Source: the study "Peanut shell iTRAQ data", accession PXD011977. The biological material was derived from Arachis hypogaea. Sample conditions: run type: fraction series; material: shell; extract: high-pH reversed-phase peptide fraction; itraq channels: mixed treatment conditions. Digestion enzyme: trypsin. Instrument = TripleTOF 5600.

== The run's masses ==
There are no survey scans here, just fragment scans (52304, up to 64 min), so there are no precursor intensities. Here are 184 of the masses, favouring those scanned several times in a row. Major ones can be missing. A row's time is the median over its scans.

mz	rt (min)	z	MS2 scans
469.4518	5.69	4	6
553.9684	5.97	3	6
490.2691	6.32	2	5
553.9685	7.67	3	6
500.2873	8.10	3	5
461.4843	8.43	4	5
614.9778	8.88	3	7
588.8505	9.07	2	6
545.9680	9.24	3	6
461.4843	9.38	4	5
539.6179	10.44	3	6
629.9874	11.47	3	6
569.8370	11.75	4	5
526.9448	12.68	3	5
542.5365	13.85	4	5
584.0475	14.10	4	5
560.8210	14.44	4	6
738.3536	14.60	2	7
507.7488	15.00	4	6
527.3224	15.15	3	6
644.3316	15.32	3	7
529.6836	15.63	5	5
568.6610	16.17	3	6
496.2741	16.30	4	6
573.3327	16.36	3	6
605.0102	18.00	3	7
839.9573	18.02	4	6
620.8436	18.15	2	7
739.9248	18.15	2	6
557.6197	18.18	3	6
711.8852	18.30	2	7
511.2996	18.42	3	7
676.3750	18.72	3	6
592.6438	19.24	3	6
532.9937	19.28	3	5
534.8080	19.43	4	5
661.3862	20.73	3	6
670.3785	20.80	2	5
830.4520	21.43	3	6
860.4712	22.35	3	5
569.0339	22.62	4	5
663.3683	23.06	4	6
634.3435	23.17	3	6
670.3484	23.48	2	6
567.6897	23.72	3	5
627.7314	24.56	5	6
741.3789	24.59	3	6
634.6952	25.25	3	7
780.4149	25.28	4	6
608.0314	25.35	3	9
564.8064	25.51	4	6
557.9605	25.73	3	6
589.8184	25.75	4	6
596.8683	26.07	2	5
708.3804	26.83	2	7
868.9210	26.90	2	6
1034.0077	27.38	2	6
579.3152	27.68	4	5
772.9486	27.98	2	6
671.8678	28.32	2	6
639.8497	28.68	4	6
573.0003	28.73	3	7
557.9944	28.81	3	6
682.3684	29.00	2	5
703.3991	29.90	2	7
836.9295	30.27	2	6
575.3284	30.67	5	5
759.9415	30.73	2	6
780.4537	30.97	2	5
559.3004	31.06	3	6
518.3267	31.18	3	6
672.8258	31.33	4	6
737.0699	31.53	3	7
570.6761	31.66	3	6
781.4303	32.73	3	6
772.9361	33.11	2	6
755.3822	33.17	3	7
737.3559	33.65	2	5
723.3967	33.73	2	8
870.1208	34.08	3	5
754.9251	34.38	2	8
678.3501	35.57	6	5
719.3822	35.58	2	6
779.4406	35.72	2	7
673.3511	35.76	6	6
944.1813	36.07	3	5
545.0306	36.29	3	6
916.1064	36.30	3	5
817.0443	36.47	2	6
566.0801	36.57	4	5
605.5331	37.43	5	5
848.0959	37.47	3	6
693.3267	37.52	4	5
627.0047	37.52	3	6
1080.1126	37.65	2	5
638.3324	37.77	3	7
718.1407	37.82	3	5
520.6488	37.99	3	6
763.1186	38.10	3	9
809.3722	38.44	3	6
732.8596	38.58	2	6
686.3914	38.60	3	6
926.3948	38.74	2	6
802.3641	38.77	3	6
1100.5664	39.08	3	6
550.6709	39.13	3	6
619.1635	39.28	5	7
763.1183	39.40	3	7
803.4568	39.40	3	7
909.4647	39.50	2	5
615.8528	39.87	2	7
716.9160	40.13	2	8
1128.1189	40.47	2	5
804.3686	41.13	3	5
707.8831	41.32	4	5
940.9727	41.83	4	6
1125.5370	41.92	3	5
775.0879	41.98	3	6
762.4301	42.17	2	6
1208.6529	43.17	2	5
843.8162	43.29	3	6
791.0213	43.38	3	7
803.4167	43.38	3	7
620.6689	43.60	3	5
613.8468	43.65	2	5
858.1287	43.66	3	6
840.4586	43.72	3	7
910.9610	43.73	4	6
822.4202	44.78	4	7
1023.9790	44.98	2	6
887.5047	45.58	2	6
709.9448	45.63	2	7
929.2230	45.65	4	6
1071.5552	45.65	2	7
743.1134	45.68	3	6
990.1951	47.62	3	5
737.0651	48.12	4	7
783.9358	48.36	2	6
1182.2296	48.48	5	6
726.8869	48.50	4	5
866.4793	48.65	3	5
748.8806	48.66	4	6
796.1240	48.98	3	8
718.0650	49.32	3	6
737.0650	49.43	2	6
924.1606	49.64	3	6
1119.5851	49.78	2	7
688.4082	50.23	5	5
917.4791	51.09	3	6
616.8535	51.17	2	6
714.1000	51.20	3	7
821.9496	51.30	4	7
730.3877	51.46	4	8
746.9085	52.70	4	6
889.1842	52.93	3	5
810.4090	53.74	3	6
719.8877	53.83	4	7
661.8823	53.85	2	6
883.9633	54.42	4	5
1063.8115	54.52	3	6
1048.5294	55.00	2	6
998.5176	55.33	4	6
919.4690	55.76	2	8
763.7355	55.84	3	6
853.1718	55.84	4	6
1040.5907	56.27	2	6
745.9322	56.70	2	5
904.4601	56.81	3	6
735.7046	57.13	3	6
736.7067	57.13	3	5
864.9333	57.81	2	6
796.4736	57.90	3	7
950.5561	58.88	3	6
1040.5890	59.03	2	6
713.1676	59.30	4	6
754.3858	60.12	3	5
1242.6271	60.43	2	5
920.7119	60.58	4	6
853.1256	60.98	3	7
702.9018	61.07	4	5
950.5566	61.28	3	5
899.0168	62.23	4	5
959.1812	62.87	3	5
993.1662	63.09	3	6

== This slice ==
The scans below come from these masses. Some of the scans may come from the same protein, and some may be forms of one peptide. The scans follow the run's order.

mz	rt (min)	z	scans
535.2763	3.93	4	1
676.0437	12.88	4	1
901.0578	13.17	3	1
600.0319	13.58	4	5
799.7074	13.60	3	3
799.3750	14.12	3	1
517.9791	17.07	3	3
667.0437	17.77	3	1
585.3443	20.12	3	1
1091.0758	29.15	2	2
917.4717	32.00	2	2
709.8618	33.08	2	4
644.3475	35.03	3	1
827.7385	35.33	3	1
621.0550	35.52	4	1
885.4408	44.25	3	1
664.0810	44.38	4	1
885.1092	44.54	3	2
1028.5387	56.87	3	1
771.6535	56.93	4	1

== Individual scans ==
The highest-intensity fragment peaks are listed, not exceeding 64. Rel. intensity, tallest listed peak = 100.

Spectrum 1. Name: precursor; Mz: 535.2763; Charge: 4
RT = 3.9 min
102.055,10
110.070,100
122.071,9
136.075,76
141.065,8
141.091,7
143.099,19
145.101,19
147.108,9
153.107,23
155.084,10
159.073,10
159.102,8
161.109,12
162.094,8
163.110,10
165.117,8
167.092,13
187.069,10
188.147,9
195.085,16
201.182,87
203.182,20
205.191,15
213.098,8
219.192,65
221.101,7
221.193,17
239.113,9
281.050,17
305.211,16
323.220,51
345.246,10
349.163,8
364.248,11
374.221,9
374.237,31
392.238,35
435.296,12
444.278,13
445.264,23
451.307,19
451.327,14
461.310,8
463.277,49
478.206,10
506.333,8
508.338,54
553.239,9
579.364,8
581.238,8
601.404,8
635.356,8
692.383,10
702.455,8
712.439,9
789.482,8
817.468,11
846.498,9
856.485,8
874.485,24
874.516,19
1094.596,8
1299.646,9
Possible peptides:
* (itraq8)-SAATGEEAGHTNEAGK(itraq8), fairly confident
Source protein: Glucosidase 2 subunit beta (Ahy_B04g070545, A0A444ZHJ4)
Matched peaks:
ion	m/z
immonium H	110.070
y2	508.338
b2	463.277
b1	392.238
b2-H2O	445.264
cleaved tag	305.211
y1	451.327
a1	364.248
b5	692.383
immonium E	102.055
y10-H2O	1299.646
a3	506.333
y3	579.364
b4	635.356

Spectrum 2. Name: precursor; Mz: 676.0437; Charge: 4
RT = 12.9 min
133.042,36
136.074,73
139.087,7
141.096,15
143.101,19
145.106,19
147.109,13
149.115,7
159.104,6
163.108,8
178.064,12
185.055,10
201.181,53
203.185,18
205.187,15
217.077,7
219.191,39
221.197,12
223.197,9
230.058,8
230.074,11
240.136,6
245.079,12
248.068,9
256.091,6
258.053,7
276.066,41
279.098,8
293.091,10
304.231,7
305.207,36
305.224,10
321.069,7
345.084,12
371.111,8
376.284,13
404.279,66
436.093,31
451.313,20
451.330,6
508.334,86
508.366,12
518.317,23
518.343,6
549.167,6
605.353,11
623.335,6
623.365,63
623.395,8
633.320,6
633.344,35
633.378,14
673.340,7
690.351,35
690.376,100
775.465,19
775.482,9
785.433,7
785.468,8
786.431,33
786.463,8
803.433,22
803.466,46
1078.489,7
Possible peptides:
* (itraq8)-VNDGIC(cam)DC(cam)C(cam)DGTDEYDGK(itraq8), confident
Source protein: Glucosidase 2 subunit beta (Ahy_B04g070545, A0A444ZHJ4)
Matched peaks:
ion	m/z
b4	690.376
y2	508.334
immonium Y	136.074
b1	404.279
y3	623.365
b5	803.466
immonium C(cam)	133.042
b3	633.344
y4	786.431
C(cam)DC(cam) internal	436.093
b2	518.317
y1	451.313
a1	376.284
a3	605.353
YD internal	279.098
C(cam)C(cam) internal	321.069
b5-H2O	785.433
b4-NH3	673.340

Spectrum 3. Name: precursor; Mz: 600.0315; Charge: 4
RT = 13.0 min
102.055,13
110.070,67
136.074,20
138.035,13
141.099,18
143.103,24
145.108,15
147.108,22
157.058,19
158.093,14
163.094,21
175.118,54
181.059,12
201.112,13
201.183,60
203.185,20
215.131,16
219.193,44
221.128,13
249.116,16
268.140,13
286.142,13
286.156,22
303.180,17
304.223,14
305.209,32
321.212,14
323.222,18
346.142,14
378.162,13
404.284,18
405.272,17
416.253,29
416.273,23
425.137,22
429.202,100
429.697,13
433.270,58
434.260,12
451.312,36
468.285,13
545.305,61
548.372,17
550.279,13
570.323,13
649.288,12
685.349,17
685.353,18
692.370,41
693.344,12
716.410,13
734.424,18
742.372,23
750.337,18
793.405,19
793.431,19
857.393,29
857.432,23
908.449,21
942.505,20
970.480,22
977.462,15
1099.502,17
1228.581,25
Possible peptides:
* (itraq8)-QHN(deam)GDIEESSSDTFEIQR, confident
Source protein: 60S acidic ribosomal protein P3 (Ahy_A10g050391, A0A445B993)
Matched peaks:
ion	m/z
b5^2	429.202
immonium H	110.070
y4	545.305
b1	433.270
y1	175.118
y5	692.370
cleaved tag	305.209
b5	857.393
b8	1228.581
b4	742.372
HN(deam)GD internal	425.137
y2-NH3	286.156
b6	970.480
y7	908.449
y6	793.431
b3	685.353
a1	405.272
y2	303.180
y8-H2O	977.462
y1-NH3	158.093
b7^2	550.279
immonium E	102.055
b2	570.323
TFE internal	378.162

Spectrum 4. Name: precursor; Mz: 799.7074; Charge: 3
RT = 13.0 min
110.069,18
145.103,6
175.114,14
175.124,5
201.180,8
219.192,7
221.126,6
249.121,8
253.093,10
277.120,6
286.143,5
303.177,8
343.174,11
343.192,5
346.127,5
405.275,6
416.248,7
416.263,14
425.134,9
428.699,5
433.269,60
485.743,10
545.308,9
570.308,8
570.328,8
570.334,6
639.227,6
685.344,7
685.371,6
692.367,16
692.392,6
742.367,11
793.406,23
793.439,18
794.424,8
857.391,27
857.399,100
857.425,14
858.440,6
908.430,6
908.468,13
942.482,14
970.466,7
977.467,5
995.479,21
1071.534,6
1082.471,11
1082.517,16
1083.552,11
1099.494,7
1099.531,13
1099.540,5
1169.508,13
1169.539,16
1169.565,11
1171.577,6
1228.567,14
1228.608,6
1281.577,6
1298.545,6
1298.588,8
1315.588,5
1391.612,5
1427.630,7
Same neutral mass as scan 3, in a different charge state and at about the same time. Recurring here: that scan's b3, b4, b5, b8, y2, y4, y5 and y7.
Possible peptides:
* (itraq8)-QHN(deam)GDIEESSSDTFEIQR, confident
Source protein: 60S acidic ribosomal protein P3 (Ahy_A10g050391, A0A445B993)
Matched peaks:
ion	m/z
b5	857.399
b1	433.269
y6	793.406
y8	995.479
immonium H	110.069
y5	692.367
y9	1082.517
y10	1169.539
b8	1228.567
y3	416.263
b7	1099.531
b4	742.367
HN(deam) internal	253.093
b6^2	485.743
y4	545.308
y11	1298.588
y2	303.177
b2	570.328
TF internal	249.121
y12	1427.630
b3	685.344
y7	908.430
FE internal	277.120
a7	1071.534
a1	405.275
TF-CO internal	221.126
y11-NH3	1281.577
y8-H2O	977.467
b9	1315.588

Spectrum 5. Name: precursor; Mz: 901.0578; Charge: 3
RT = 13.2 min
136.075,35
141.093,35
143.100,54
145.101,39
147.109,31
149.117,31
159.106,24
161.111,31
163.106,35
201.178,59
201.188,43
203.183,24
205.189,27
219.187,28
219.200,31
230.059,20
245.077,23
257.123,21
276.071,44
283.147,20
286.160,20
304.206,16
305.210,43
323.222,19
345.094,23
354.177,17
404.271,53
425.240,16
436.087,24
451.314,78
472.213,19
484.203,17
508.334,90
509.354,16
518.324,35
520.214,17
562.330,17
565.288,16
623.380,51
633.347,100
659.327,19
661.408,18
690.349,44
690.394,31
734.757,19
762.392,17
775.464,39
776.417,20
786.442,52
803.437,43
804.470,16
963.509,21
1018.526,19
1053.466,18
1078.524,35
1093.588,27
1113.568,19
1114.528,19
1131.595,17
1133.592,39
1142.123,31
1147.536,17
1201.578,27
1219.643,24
Same neutral mass as scan 2, at another charge and at about the same time. Shared peaks include scan 2's b2, b3, y1, y2 and y4.
Possible peptides:
* (itraq8)-VNDGIC(cam)DC(cam)C(cam)DGTDEYDGK(itraq8), fairly confident
Source protein: Glucosidase 2 subunit beta (Ahy_B04g070545, A0A444ZHJ4)
Matched peaks:
ion	m/z
b3	633.347
y2	508.334
y1	451.314
y4	786.442
cleaved tag	305.210
b2	518.324
immonium Y	136.075
b7	1078.524
y7-NH3	1114.528

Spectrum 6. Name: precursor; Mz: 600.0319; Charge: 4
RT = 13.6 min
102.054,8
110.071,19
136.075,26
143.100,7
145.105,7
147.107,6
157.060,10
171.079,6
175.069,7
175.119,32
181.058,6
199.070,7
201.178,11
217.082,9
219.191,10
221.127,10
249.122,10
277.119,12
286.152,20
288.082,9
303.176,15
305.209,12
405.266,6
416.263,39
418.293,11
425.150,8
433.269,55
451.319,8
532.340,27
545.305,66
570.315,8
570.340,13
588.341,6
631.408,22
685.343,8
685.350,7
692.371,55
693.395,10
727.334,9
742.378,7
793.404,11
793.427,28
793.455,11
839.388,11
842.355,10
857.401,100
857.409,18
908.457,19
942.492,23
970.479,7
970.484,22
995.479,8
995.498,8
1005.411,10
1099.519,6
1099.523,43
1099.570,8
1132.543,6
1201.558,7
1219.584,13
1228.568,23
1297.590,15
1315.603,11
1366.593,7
The same precursor as scan 3. The peaks in common include that scan's b6, b8, y1, y2, y4, y5, y6 and y7.
Possible peptides:
* (itraq8)-QHN(deam)GDIEESSSDTFEIQR, confident
Source protein: 60S acidic ribosomal protein P3 (Ahy_A10g050391, A0A445B993)
Matched peaks:
ion	m/z
y4	545.305
y5	692.371
b1	433.269
b7	1099.523
y3	416.263
y1	175.119
y6	793.427
b8	1228.568
a6	942.492
b6	970.484
y2-NH3	286.152
immonium H	110.071
y7	908.457
b5	857.409
b9-H2O	1297.590
y2	303.176
b2	570.340
FE internal	277.119
b5-H2O	839.388
b9	1315.603
TF-CO internal	221.127
TF internal	249.122
ES internal	217.082
N(deam)GD internal	288.082
immonium E	102.054
y8	995.479
ES-H2O internal	199.070
b3	685.350
b4	742.378

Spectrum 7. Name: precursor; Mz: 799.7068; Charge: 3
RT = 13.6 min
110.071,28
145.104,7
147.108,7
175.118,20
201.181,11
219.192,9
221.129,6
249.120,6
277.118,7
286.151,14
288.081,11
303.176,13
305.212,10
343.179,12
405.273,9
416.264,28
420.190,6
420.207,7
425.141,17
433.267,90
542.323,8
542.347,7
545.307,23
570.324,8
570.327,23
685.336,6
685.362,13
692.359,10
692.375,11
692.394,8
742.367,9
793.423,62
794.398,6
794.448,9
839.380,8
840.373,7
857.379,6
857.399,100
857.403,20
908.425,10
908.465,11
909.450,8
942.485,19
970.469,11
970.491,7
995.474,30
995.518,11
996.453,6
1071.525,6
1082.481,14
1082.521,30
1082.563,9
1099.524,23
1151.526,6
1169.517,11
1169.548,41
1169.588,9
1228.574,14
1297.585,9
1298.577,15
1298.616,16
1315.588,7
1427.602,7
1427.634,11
Same neutral mass as scan 6, at another charge and at about the same time. Shared peaks include scan 6's y1, y2, y3, y4, y5, y6, y7 and y8.
Possible peptides:
* (itraq8)-QHN(deam)GDIEESSSDTFEIQR, confident
Source protein: 60S acidic ribosomal protein P3 (Ahy_A10g050391, A0A445B993)
Matched peaks:
ion	m/z
b1	433.267
y6	793.423
y10	1169.548
y8	995.474
y9	1082.521
immonium H	110.071
y3	416.264
b2	570.327
b7	1099.524
y4	545.307
y1	175.118
b5	857.403
HN(deam)GD internal	425.141
y11	1298.577
y2-NH3	286.151
b8	1228.574
b3	685.362
y2	303.176
b3^2	343.179
N(deam)GD internal	288.081
y7	908.465
y12	1427.634
y5	692.375
cleaved tag	305.212
a1	405.273
b9-H2O	1297.585
b4	742.367
b5-H2O	839.380
b5-NH3	840.373
b5-H2O^2	420.207
b9	1315.588
FE internal	277.118
b6	970.491
TF internal	249.120
TF-CO internal	221.129
y10-H2O	1151.526

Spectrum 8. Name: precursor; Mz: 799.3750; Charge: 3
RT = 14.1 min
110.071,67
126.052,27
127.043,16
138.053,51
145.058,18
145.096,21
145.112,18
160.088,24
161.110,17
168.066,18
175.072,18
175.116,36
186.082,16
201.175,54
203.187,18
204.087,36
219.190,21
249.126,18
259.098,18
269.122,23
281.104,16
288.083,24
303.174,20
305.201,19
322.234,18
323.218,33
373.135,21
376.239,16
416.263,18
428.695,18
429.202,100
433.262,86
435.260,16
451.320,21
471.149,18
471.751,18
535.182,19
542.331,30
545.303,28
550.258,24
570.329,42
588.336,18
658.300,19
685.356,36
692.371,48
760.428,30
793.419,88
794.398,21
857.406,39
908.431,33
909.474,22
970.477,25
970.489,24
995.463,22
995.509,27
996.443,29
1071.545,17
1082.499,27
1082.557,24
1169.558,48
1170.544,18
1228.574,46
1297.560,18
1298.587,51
Compared with scan 3, this peptide measures about 0.99 Da lighter. The peaks in common include scan 3's b2, y1, y2, y4, y5, y6 and y7.
Possible peptides:
* (itraq8)-QHNGDIEESSSDTFEIQR, confident
Source protein: 60S acidic ribosomal protein P3 (Ahy_A10g050391, A0A445B993)
Matched peaks:
ion	m/z
y6	793.419
immonium H	110.071
y11	1298.587
y10	1169.558
y5	692.371
b2	570.329
y1	175.116
y7	908.431
a2	542.331
y4	545.303
y9	1082.499
y8	995.463
y2	303.174
y3	416.263

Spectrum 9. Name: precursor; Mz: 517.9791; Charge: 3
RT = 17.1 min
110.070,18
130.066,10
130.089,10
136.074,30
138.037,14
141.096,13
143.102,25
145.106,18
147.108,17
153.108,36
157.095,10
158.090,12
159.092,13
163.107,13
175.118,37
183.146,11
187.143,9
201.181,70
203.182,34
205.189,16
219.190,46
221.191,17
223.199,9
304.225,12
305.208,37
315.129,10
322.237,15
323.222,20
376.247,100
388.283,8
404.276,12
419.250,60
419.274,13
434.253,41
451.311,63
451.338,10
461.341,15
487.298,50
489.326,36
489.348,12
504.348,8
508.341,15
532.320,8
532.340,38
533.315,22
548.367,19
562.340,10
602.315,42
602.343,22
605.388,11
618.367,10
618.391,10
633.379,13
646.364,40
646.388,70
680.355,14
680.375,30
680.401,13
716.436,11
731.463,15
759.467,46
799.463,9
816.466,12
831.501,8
Possible peptides:
* (itraq8)-NLNLIGDGK(itraq8), confident
Source protein: Stem 28 kDa glycoprotein (Ahy_B09g095017, A0A444XCQ6)
Matched peaks:
ion	m/z
b3	646.388
y1	451.311
b1	419.250
b4	759.467
b2	532.340
y2	508.341
y4	680.401
a3	618.391
a2	504.348

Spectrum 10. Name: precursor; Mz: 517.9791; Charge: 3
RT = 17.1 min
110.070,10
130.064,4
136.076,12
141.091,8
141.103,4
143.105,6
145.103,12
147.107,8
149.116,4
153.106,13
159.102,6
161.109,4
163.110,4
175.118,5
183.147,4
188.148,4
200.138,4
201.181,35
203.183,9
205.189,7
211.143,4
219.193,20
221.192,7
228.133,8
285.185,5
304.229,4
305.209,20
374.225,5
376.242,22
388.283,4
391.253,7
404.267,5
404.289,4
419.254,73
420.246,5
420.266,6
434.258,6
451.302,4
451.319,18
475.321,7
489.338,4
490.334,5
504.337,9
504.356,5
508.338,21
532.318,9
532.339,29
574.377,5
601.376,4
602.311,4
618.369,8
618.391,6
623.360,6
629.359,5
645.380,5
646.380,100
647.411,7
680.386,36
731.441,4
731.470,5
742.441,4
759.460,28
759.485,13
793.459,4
Same precursor as scan 9 and at about the same time. The peaks in common include that scan's b1, b2, b3, b4, y1, y2 and y4.
Possible peptides:
* (itraq8)-NLNLIGDGK(itraq8), confident
Source protein: Stem 28 kDa glycoprotein (Ahy_B09g095017, A0A444XCQ6)
Matched peaks:
ion	m/z
b3	646.380
b1	419.254
y4	680.386
b2	532.339
b4	759.460
y2	508.338
cleaved tag	305.209
y1	451.319
a2	504.337
LN internal	228.133
y3	623.360
a3	618.391
b3-NH3	629.359
a4	731.470
b4-NH3	742.441
LN-CO internal	200.138

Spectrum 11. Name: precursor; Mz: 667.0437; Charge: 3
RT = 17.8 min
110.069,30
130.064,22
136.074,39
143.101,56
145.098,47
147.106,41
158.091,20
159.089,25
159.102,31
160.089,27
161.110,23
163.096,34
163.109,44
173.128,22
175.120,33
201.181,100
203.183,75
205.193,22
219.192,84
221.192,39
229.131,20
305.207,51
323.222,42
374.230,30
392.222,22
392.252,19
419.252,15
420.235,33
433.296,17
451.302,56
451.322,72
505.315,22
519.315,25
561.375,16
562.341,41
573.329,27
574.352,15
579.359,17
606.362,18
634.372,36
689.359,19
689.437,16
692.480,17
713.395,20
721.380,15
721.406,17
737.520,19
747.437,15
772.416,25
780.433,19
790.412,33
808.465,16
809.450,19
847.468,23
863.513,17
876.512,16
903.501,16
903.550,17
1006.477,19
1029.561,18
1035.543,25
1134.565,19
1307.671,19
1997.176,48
Possible peptides:
* (itraq8)-SLESSLNTGNLQK(itraq8), confident
Source protein: Uncharacterized protein (Ahy_B08g094410, A0A444Y8X5)
Matched peaks:
ion	m/z
y1	451.322
y2-NH3	562.341
b3	634.372
b5-H2O	790.412
b7	1035.543
b10	1307.671
b1	392.252
b4	721.406
y5	863.513
b6-H2O	903.501

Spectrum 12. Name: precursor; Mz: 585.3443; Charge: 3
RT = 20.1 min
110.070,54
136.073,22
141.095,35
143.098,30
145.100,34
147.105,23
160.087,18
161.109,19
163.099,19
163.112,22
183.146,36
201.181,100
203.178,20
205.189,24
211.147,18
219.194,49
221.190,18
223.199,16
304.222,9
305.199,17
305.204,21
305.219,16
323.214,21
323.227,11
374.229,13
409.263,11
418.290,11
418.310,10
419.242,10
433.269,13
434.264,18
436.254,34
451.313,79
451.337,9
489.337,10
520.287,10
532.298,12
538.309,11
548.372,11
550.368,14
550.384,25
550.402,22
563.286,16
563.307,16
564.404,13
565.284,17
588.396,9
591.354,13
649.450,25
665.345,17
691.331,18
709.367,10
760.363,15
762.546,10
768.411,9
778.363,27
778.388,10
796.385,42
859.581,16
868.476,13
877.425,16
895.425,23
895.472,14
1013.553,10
Possible peptides:
* (itraq8)-MEGSSVPLVVK(itraq8), fairly confident
Source protein: RRM domain-containing protein (Ahy_A06g026968, A0A444YI73)
Matched peaks:
ion	m/z
y1	451.313
b5	796.385
b1	436.254
b5-H2O	778.363
y3	649.450
y2	550.384
b4-H2O	691.331
y5	859.581
b6-H2O	877.425
y4	762.546

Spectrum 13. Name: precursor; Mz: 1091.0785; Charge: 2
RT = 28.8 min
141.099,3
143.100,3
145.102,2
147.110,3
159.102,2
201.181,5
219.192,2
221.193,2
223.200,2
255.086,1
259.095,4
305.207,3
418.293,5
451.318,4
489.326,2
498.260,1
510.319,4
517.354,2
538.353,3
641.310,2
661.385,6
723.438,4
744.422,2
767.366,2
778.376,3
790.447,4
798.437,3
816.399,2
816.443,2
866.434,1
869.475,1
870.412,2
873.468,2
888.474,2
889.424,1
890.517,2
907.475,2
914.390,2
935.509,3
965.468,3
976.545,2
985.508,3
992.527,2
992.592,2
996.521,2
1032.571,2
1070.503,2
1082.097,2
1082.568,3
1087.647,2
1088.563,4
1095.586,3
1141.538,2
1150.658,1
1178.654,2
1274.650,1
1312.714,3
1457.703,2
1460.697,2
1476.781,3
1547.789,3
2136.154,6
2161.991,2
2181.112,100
Possible peptides: unidentified

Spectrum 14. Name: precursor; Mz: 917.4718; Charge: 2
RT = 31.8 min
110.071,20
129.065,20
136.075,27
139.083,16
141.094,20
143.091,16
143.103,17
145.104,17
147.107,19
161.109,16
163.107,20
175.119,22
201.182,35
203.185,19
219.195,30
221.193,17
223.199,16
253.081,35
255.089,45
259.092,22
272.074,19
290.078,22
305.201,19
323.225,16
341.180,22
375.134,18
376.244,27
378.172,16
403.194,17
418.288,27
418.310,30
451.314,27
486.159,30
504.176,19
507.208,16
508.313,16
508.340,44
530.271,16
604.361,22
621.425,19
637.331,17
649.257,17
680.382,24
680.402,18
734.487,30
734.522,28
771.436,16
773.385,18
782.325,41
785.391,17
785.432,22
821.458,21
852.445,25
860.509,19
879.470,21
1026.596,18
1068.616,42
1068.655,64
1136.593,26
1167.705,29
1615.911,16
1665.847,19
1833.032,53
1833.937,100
Possible peptides:
* EC(cam)VDYVGNYLLGK(itraq8), confident
Source protein: Stem 28 kDa glycoprotein (Ahy_B09g095017, A0A444XCQ6)
Matched peaks:
ion	m/z
parent	1833.937
y2	508.340
y7	1068.616
b4-H2O	486.159
y8	1167.705
y4	734.522
y1	451.314
immonium Y	136.075
b2	290.078
b2-H2O	272.074
y3	621.425
b4	504.176

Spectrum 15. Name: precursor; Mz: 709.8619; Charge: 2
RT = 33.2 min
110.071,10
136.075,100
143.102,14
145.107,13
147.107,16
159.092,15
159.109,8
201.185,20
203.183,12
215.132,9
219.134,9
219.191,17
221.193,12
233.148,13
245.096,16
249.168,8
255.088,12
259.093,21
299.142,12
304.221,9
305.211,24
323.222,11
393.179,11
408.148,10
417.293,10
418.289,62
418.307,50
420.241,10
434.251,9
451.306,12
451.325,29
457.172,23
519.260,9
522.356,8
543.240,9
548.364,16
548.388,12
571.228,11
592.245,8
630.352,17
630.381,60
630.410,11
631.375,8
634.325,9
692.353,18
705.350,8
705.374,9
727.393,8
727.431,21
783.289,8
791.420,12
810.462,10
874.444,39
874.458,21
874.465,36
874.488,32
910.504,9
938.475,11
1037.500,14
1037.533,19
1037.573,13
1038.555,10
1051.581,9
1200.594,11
Possible peptides:
* (itraq8)-LPDPM(ox)YYIS, confident
Source protein: Stem 28 kDa glycoprotein (Ahy_B09g095017, A0A444XCQ6)
Matched peaks:
ion	m/z
immonium Y	136.075
b3	630.381
b5	874.465
cleaved tag	305.211
b4	727.431
b6	1037.533
b7	1200.594
b5-CH4SO	810.462
y2	219.134

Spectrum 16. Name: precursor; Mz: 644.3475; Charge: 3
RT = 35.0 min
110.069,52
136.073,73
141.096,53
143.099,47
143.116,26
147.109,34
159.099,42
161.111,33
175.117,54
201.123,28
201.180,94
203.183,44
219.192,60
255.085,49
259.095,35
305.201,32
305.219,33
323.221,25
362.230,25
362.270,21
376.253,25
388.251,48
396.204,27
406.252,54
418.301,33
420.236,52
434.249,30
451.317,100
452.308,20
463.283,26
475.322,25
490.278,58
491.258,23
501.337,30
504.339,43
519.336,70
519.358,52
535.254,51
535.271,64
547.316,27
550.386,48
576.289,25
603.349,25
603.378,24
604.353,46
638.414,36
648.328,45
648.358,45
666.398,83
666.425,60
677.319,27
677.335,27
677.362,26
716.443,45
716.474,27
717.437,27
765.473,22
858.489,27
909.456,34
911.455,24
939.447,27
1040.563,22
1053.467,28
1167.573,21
Possible peptides:
* (itraq8)-TLFVINFDTYHTR, confident
Source protein: Serine/arginine-rich splicing factor (DS421_19g675390, A0A6B9VHJ8)
Matched peaks:
ion	m/z
b2	519.336
b3	666.425
y1	175.117
immonium H	110.069
a3	638.414
b2-H2O	501.337
y8	1053.467
y5	677.335
y7	939.447
y3-NH3	396.204
y4	576.289
b4	765.473

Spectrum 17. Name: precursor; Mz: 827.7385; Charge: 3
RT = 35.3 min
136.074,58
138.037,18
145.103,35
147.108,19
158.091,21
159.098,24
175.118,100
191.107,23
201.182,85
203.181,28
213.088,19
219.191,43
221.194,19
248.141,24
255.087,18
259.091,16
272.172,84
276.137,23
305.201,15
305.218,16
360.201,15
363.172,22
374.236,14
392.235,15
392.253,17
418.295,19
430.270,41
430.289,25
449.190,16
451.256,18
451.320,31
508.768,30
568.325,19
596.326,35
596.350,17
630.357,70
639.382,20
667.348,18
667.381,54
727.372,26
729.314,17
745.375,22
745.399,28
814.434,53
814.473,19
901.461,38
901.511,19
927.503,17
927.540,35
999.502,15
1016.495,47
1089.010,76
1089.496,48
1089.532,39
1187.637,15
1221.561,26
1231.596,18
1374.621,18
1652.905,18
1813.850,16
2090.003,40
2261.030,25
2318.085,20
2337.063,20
Possible peptides:
* (itraq8)-SGFAFIYMEDDRDAEAAIR, confident
Source protein: Serine/arginine-rich splicing factor (DS421_19g675390, A0A6B9VHJ8)
Matched peaks:
ion	m/z
y1	175.118
b17-NH3^2	1089.010
y6	630.357
immonium Y	136.074
b4	667.381
b5	814.434
y9	1016.495
y4	430.270
y18	2090.003
b6	927.540
b3	596.326
y9^2	508.768
y7-H2O	727.372
y7	745.375
y1-NH3	158.091
y12-NH3	1374.621
y9-NH3	999.502

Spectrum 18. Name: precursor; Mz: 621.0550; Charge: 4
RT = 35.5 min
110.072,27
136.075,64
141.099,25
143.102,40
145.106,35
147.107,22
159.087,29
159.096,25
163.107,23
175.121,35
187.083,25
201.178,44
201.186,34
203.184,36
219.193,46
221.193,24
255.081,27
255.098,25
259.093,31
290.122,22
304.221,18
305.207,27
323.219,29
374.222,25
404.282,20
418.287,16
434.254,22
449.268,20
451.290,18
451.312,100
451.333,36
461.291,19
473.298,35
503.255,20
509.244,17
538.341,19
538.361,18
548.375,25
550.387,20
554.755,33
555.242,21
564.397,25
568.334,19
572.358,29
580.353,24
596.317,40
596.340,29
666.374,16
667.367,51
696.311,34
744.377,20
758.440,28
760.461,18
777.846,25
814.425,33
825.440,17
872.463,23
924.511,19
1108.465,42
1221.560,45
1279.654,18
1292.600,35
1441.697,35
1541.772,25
Same neutral mass as scan 17, at another charge and at about the same time. Shared peaks include scan 17's b3, b4, b5 and y1.
Possible peptides:
* (itraq8)-SGFAFIYMEDDRDAEAAIR, fairly confident
Source protein: Serine/arginine-rich splicing factor (DS421_19g675390, A0A6B9VHJ8)
Matched peaks:
ion	m/z
immonium Y	136.075
b4	667.367
y1	175.121
y12^2	696.311
b5	814.425
b3	596.340
y13^2	777.846
b2	449.268
a3	568.334

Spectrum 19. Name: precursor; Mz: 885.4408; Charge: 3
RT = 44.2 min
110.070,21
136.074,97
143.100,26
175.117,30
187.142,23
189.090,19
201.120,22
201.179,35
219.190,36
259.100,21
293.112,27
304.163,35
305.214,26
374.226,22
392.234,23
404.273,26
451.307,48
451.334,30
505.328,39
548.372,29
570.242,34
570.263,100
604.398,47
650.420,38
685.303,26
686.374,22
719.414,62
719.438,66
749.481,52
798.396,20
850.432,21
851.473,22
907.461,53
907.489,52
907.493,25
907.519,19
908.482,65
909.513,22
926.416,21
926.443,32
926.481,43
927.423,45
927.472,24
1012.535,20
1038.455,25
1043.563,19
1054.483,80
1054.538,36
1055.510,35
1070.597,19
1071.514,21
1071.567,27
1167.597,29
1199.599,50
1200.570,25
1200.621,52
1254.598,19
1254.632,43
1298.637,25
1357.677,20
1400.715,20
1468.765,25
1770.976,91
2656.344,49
Possible peptides:
* (itraq8)-SLVDMGYEVTSIQGALDHEER with an M+1 precursor, confident
Source protein: RNA helicase (Ahy_A02g005555, A0A445E6Z9)
Matched peaks:
ion	m/z
y4	570.263
immonium Y	136.074
y9	1054.483
b4	719.414
b6	907.489
b8	1199.599
b3	604.398
b2	505.328
y2	304.163
y8	926.443
y1	175.117
y10	1167.597
y5	685.303
cleaved tag	305.214
b9	1298.637
immonium H	110.070
y11	1254.598

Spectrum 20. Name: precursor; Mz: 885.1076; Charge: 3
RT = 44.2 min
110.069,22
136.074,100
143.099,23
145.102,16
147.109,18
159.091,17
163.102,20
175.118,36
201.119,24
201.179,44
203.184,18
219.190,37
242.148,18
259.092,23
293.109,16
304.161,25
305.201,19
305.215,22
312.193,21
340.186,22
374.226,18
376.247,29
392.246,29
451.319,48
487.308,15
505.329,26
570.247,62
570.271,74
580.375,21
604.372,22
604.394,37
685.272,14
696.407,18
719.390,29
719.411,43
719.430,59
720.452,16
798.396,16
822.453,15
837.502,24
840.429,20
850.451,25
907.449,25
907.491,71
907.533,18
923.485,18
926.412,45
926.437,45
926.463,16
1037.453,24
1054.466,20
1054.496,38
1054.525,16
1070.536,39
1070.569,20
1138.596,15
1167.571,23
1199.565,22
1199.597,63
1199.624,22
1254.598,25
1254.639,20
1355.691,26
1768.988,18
Possible peptides:
* (itraq8)-SLVDMGYEVTSIQGALDHEER, confident
Source protein: RNA helicase (Ahy_A02g005555, A0A445E6Z9)
Matched peaks:
ion	m/z
immonium Y	136.074
y4	570.271
b6	907.491
b8	1199.597
b4	719.430
y8	926.437
b7	1070.536
y9	1054.496
b3	604.394
y1	175.118
b1	392.246
b2	505.329
b5	850.451
y2	304.161
y11	1254.598
y9-NH3	1037.453
EE internal	259.092
y10	1167.571
cleaved tag	305.215
immonium H	110.069
IQ internal	242.148

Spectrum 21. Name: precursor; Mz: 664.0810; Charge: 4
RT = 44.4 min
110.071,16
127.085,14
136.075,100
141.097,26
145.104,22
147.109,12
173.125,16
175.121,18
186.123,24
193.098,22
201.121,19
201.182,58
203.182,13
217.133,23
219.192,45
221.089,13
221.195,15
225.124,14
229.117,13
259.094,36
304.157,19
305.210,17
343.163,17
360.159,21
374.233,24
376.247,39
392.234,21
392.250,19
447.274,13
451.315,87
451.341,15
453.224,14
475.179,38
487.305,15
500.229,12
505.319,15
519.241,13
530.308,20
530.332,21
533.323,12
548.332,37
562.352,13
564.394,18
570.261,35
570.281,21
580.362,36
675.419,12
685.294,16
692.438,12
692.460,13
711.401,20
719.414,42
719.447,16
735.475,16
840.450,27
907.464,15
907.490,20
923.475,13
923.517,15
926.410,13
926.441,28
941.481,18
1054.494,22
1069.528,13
Same neutral mass as scan 20, at another charge and at about the same time. Shared peaks include that scan's b2, b4, b6, y1, y2, y4, y8 and y9.
Possible peptides:
* (itraq8)-SLVDMGYEVTSIQGALDHEER, confident
Source protein: RNA helicase (Ahy_A02g005555, A0A445E6Z9)
Matched peaks:
ion	m/z
immonium Y	136.075
b4	719.414
y4	570.261
y8	926.441
y9	1054.494
b6	907.490
b1	392.250
y2	304.157
y1	175.121
y5	685.294
immonium H	110.071
b2	505.319
y9-NH3^2	519.241

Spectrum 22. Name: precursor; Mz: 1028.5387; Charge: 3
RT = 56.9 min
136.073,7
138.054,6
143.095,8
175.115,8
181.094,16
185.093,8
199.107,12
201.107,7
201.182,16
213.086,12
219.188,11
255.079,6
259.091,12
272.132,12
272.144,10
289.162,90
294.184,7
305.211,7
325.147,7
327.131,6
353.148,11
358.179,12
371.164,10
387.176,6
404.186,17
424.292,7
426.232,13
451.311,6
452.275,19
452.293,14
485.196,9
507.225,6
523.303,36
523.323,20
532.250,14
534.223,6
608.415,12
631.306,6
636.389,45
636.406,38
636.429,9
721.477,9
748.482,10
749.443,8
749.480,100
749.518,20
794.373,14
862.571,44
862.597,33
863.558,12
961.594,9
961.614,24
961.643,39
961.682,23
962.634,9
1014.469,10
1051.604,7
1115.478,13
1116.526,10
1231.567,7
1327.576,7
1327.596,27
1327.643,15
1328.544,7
Possible peptides:
* (itraq8)-FALLLVPTLNPDGTPDTGYYVQN(deam)NR, confident
Source protein: Uncharacterized protein (Ahy_B03g066365, A0A445A3T7)
Matched peaks:
ion	m/z
b4	749.480
y2	289.162
b5	862.571
b6	961.643
b3	636.406
y11	1327.596
b2	523.323
b1	452.275
y3	404.186
y4	532.250
y6	794.373
PTLN internal	426.232
PT internal	199.107
PD internal	213.086
a3	608.415
y2-NH3	272.132
y8	1014.469
PD-CO internal	185.093
immonium Y	136.073
cleaved tag	305.211
a1	424.292
y5	631.306
PDTGY internal	534.223
NPD internal	327.131

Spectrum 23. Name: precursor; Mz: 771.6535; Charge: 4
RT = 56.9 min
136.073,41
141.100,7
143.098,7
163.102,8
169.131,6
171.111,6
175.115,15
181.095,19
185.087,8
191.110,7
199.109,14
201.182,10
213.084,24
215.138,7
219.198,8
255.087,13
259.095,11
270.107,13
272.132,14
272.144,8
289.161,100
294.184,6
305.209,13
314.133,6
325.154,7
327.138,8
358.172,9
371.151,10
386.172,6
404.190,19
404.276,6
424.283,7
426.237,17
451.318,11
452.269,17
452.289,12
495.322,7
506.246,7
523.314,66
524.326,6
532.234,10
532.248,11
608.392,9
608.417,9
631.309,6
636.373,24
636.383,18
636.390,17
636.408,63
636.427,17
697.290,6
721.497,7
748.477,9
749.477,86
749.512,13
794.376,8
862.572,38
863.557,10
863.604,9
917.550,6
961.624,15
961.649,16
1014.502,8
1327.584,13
Same neutral mass as scan 22, at another charge and at about the same time. Shared peaks include that scan's b5, b6, y2, y3, y4, y5, y6 and y11.
Possible peptides:
* (itraq8)-FALLLVPTLNPDGTPDTGYYVQN(deam)NR, confident
Source protein: Uncharacterized protein (Ahy_B03g066365, A0A445A3T7)
Matched peaks:
ion	m/z
y2	289.161
b4	749.477
b2	523.314
b3	636.408
immonium Y	136.073
b5	862.572
y3	404.190
PTLN internal	426.237
b6	961.649
PT internal	199.109
y2-NH3	272.132
PDG internal	270.107
y11	1327.584
b1	452.289
y4	532.248
a3	608.417
y6	794.376
a1	424.283
a2	495.322
TL internal	215.138
y5	631.309
PT-CO internal	171.111
TPD internal	314.133

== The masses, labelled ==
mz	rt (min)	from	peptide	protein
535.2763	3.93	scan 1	(itraq8)-SAATGEEAGHTNEAGK(itraq8)	Glucosidase 2 subunit beta (A0A444ZHJ4)
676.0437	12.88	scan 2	(itraq8)-VNDGIC(cam)DC(cam)C(cam)DGTDEYDGK(itraq8)	Glucosidase 2 subunit beta (A0A444ZHJ4)
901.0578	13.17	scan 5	(itraq8)-VNDGIC(cam)DC(cam)C(cam)DGTDEYDGK(itraq8)	Glucosidase 2 subunit beta (A0A444ZHJ4)
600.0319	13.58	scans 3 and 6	(itraq8)-QHN(deam)GDIEESSSDTFEIQR	60S acidic ribosomal protein P3 (A0A445B993)
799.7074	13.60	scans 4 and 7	(itraq8)-QHN(deam)GDIEESSSDTFEIQR	60S acidic ribosomal protein P3 (A0A445B993)
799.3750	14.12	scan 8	(itraq8)-QHNGDIEESSSDTFEIQR	60S acidic ribosomal protein P3 (A0A445B993)
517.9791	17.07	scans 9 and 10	(itraq8)-NLNLIGDGK(itraq8)	Stem 28 kDa glycoprotein (A0A444XCQ6)
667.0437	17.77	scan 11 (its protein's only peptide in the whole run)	(itraq8)-SLESSLNTGNLQK(itraq8)	Uncharacterized protein (A0A444Y8X5) (rests on one peptide)
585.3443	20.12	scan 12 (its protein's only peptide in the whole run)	(itraq8)-MEGSSVPLVVK(itraq8)	RRM domain-containing protein (A0A444YI73) (rests on one peptide)
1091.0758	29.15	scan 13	unknown	-
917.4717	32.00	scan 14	EC(cam)VDYVGNYLLGK(itraq8)	Stem 28 kDa glycoprotein (A0A444XCQ6)
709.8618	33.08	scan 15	(itraq8)-LPDPM(ox)YYIS	Stem 28 kDa glycoprotein (A0A444XCQ6)
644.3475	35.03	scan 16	(itraq8)-TLFVINFDTYHTR	Serine/arginine-rich splicing factor (A0A6B9VHJ8)
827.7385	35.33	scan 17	(itraq8)-SGFAFIYMEDDRDAEAAIR	Serine/arginine-rich splicing factor (A0A6B9VHJ8)
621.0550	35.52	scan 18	(itraq8)-SGFAFIYMEDDRDAEAAIR	Serine/arginine-rich splicing factor (A0A6B9VHJ8)
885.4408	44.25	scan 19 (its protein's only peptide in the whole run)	(itraq8)-SLVDMGYEVTSIQGALDHEER with an M+1 precursor	RNA helicase (A0A445E6Z9) (rests on one peptide)
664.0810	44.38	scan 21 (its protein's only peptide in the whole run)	(itraq8)-SLVDMGYEVTSIQGALDHEER	RNA helicase (A0A445E6Z9) (rests on one peptide)
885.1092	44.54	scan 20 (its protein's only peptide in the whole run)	(itraq8)-SLVDMGYEVTSIQGALDHEER	RNA helicase (A0A445E6Z9) (rests on one peptide)
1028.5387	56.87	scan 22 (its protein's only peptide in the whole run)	(itraq8)-FALLLVPTLNPDGTPDTGYYVQN(deam)NR	Uncharacterized protein (A0A445A3T7) (rests on one peptide)
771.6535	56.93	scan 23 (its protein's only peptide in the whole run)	(itraq8)-FALLLVPTLNPDGTPDTGYYVQN(deam)NR	Uncharacterized protein (A0A445A3T7) (rests on one peptide)

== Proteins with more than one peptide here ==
- Scans 1, 2 and 5: 2 peptides of Glucosidase 2 subunit beta (Ahy_B04g070545, A0A444ZHJ4). These scans cover residues 106-123 and 227-242 of its 620 residues.
- Scans 9, 10, 14 and 15: 3 peptides of Stem 28 kDa glycoprotein (Ahy_B09g095017, A0A444XCQ6). These scans cover residues 76-88, 107-115 and 260-268 of its 268 residues.
- Scans 16, 17 and 18: 2 peptides of Serine/arginine-rich splicing factor (DS421_19g675390, A0A6B9VHJ8). These scans cover residues 35-53 and 95-107 of its 374 residues.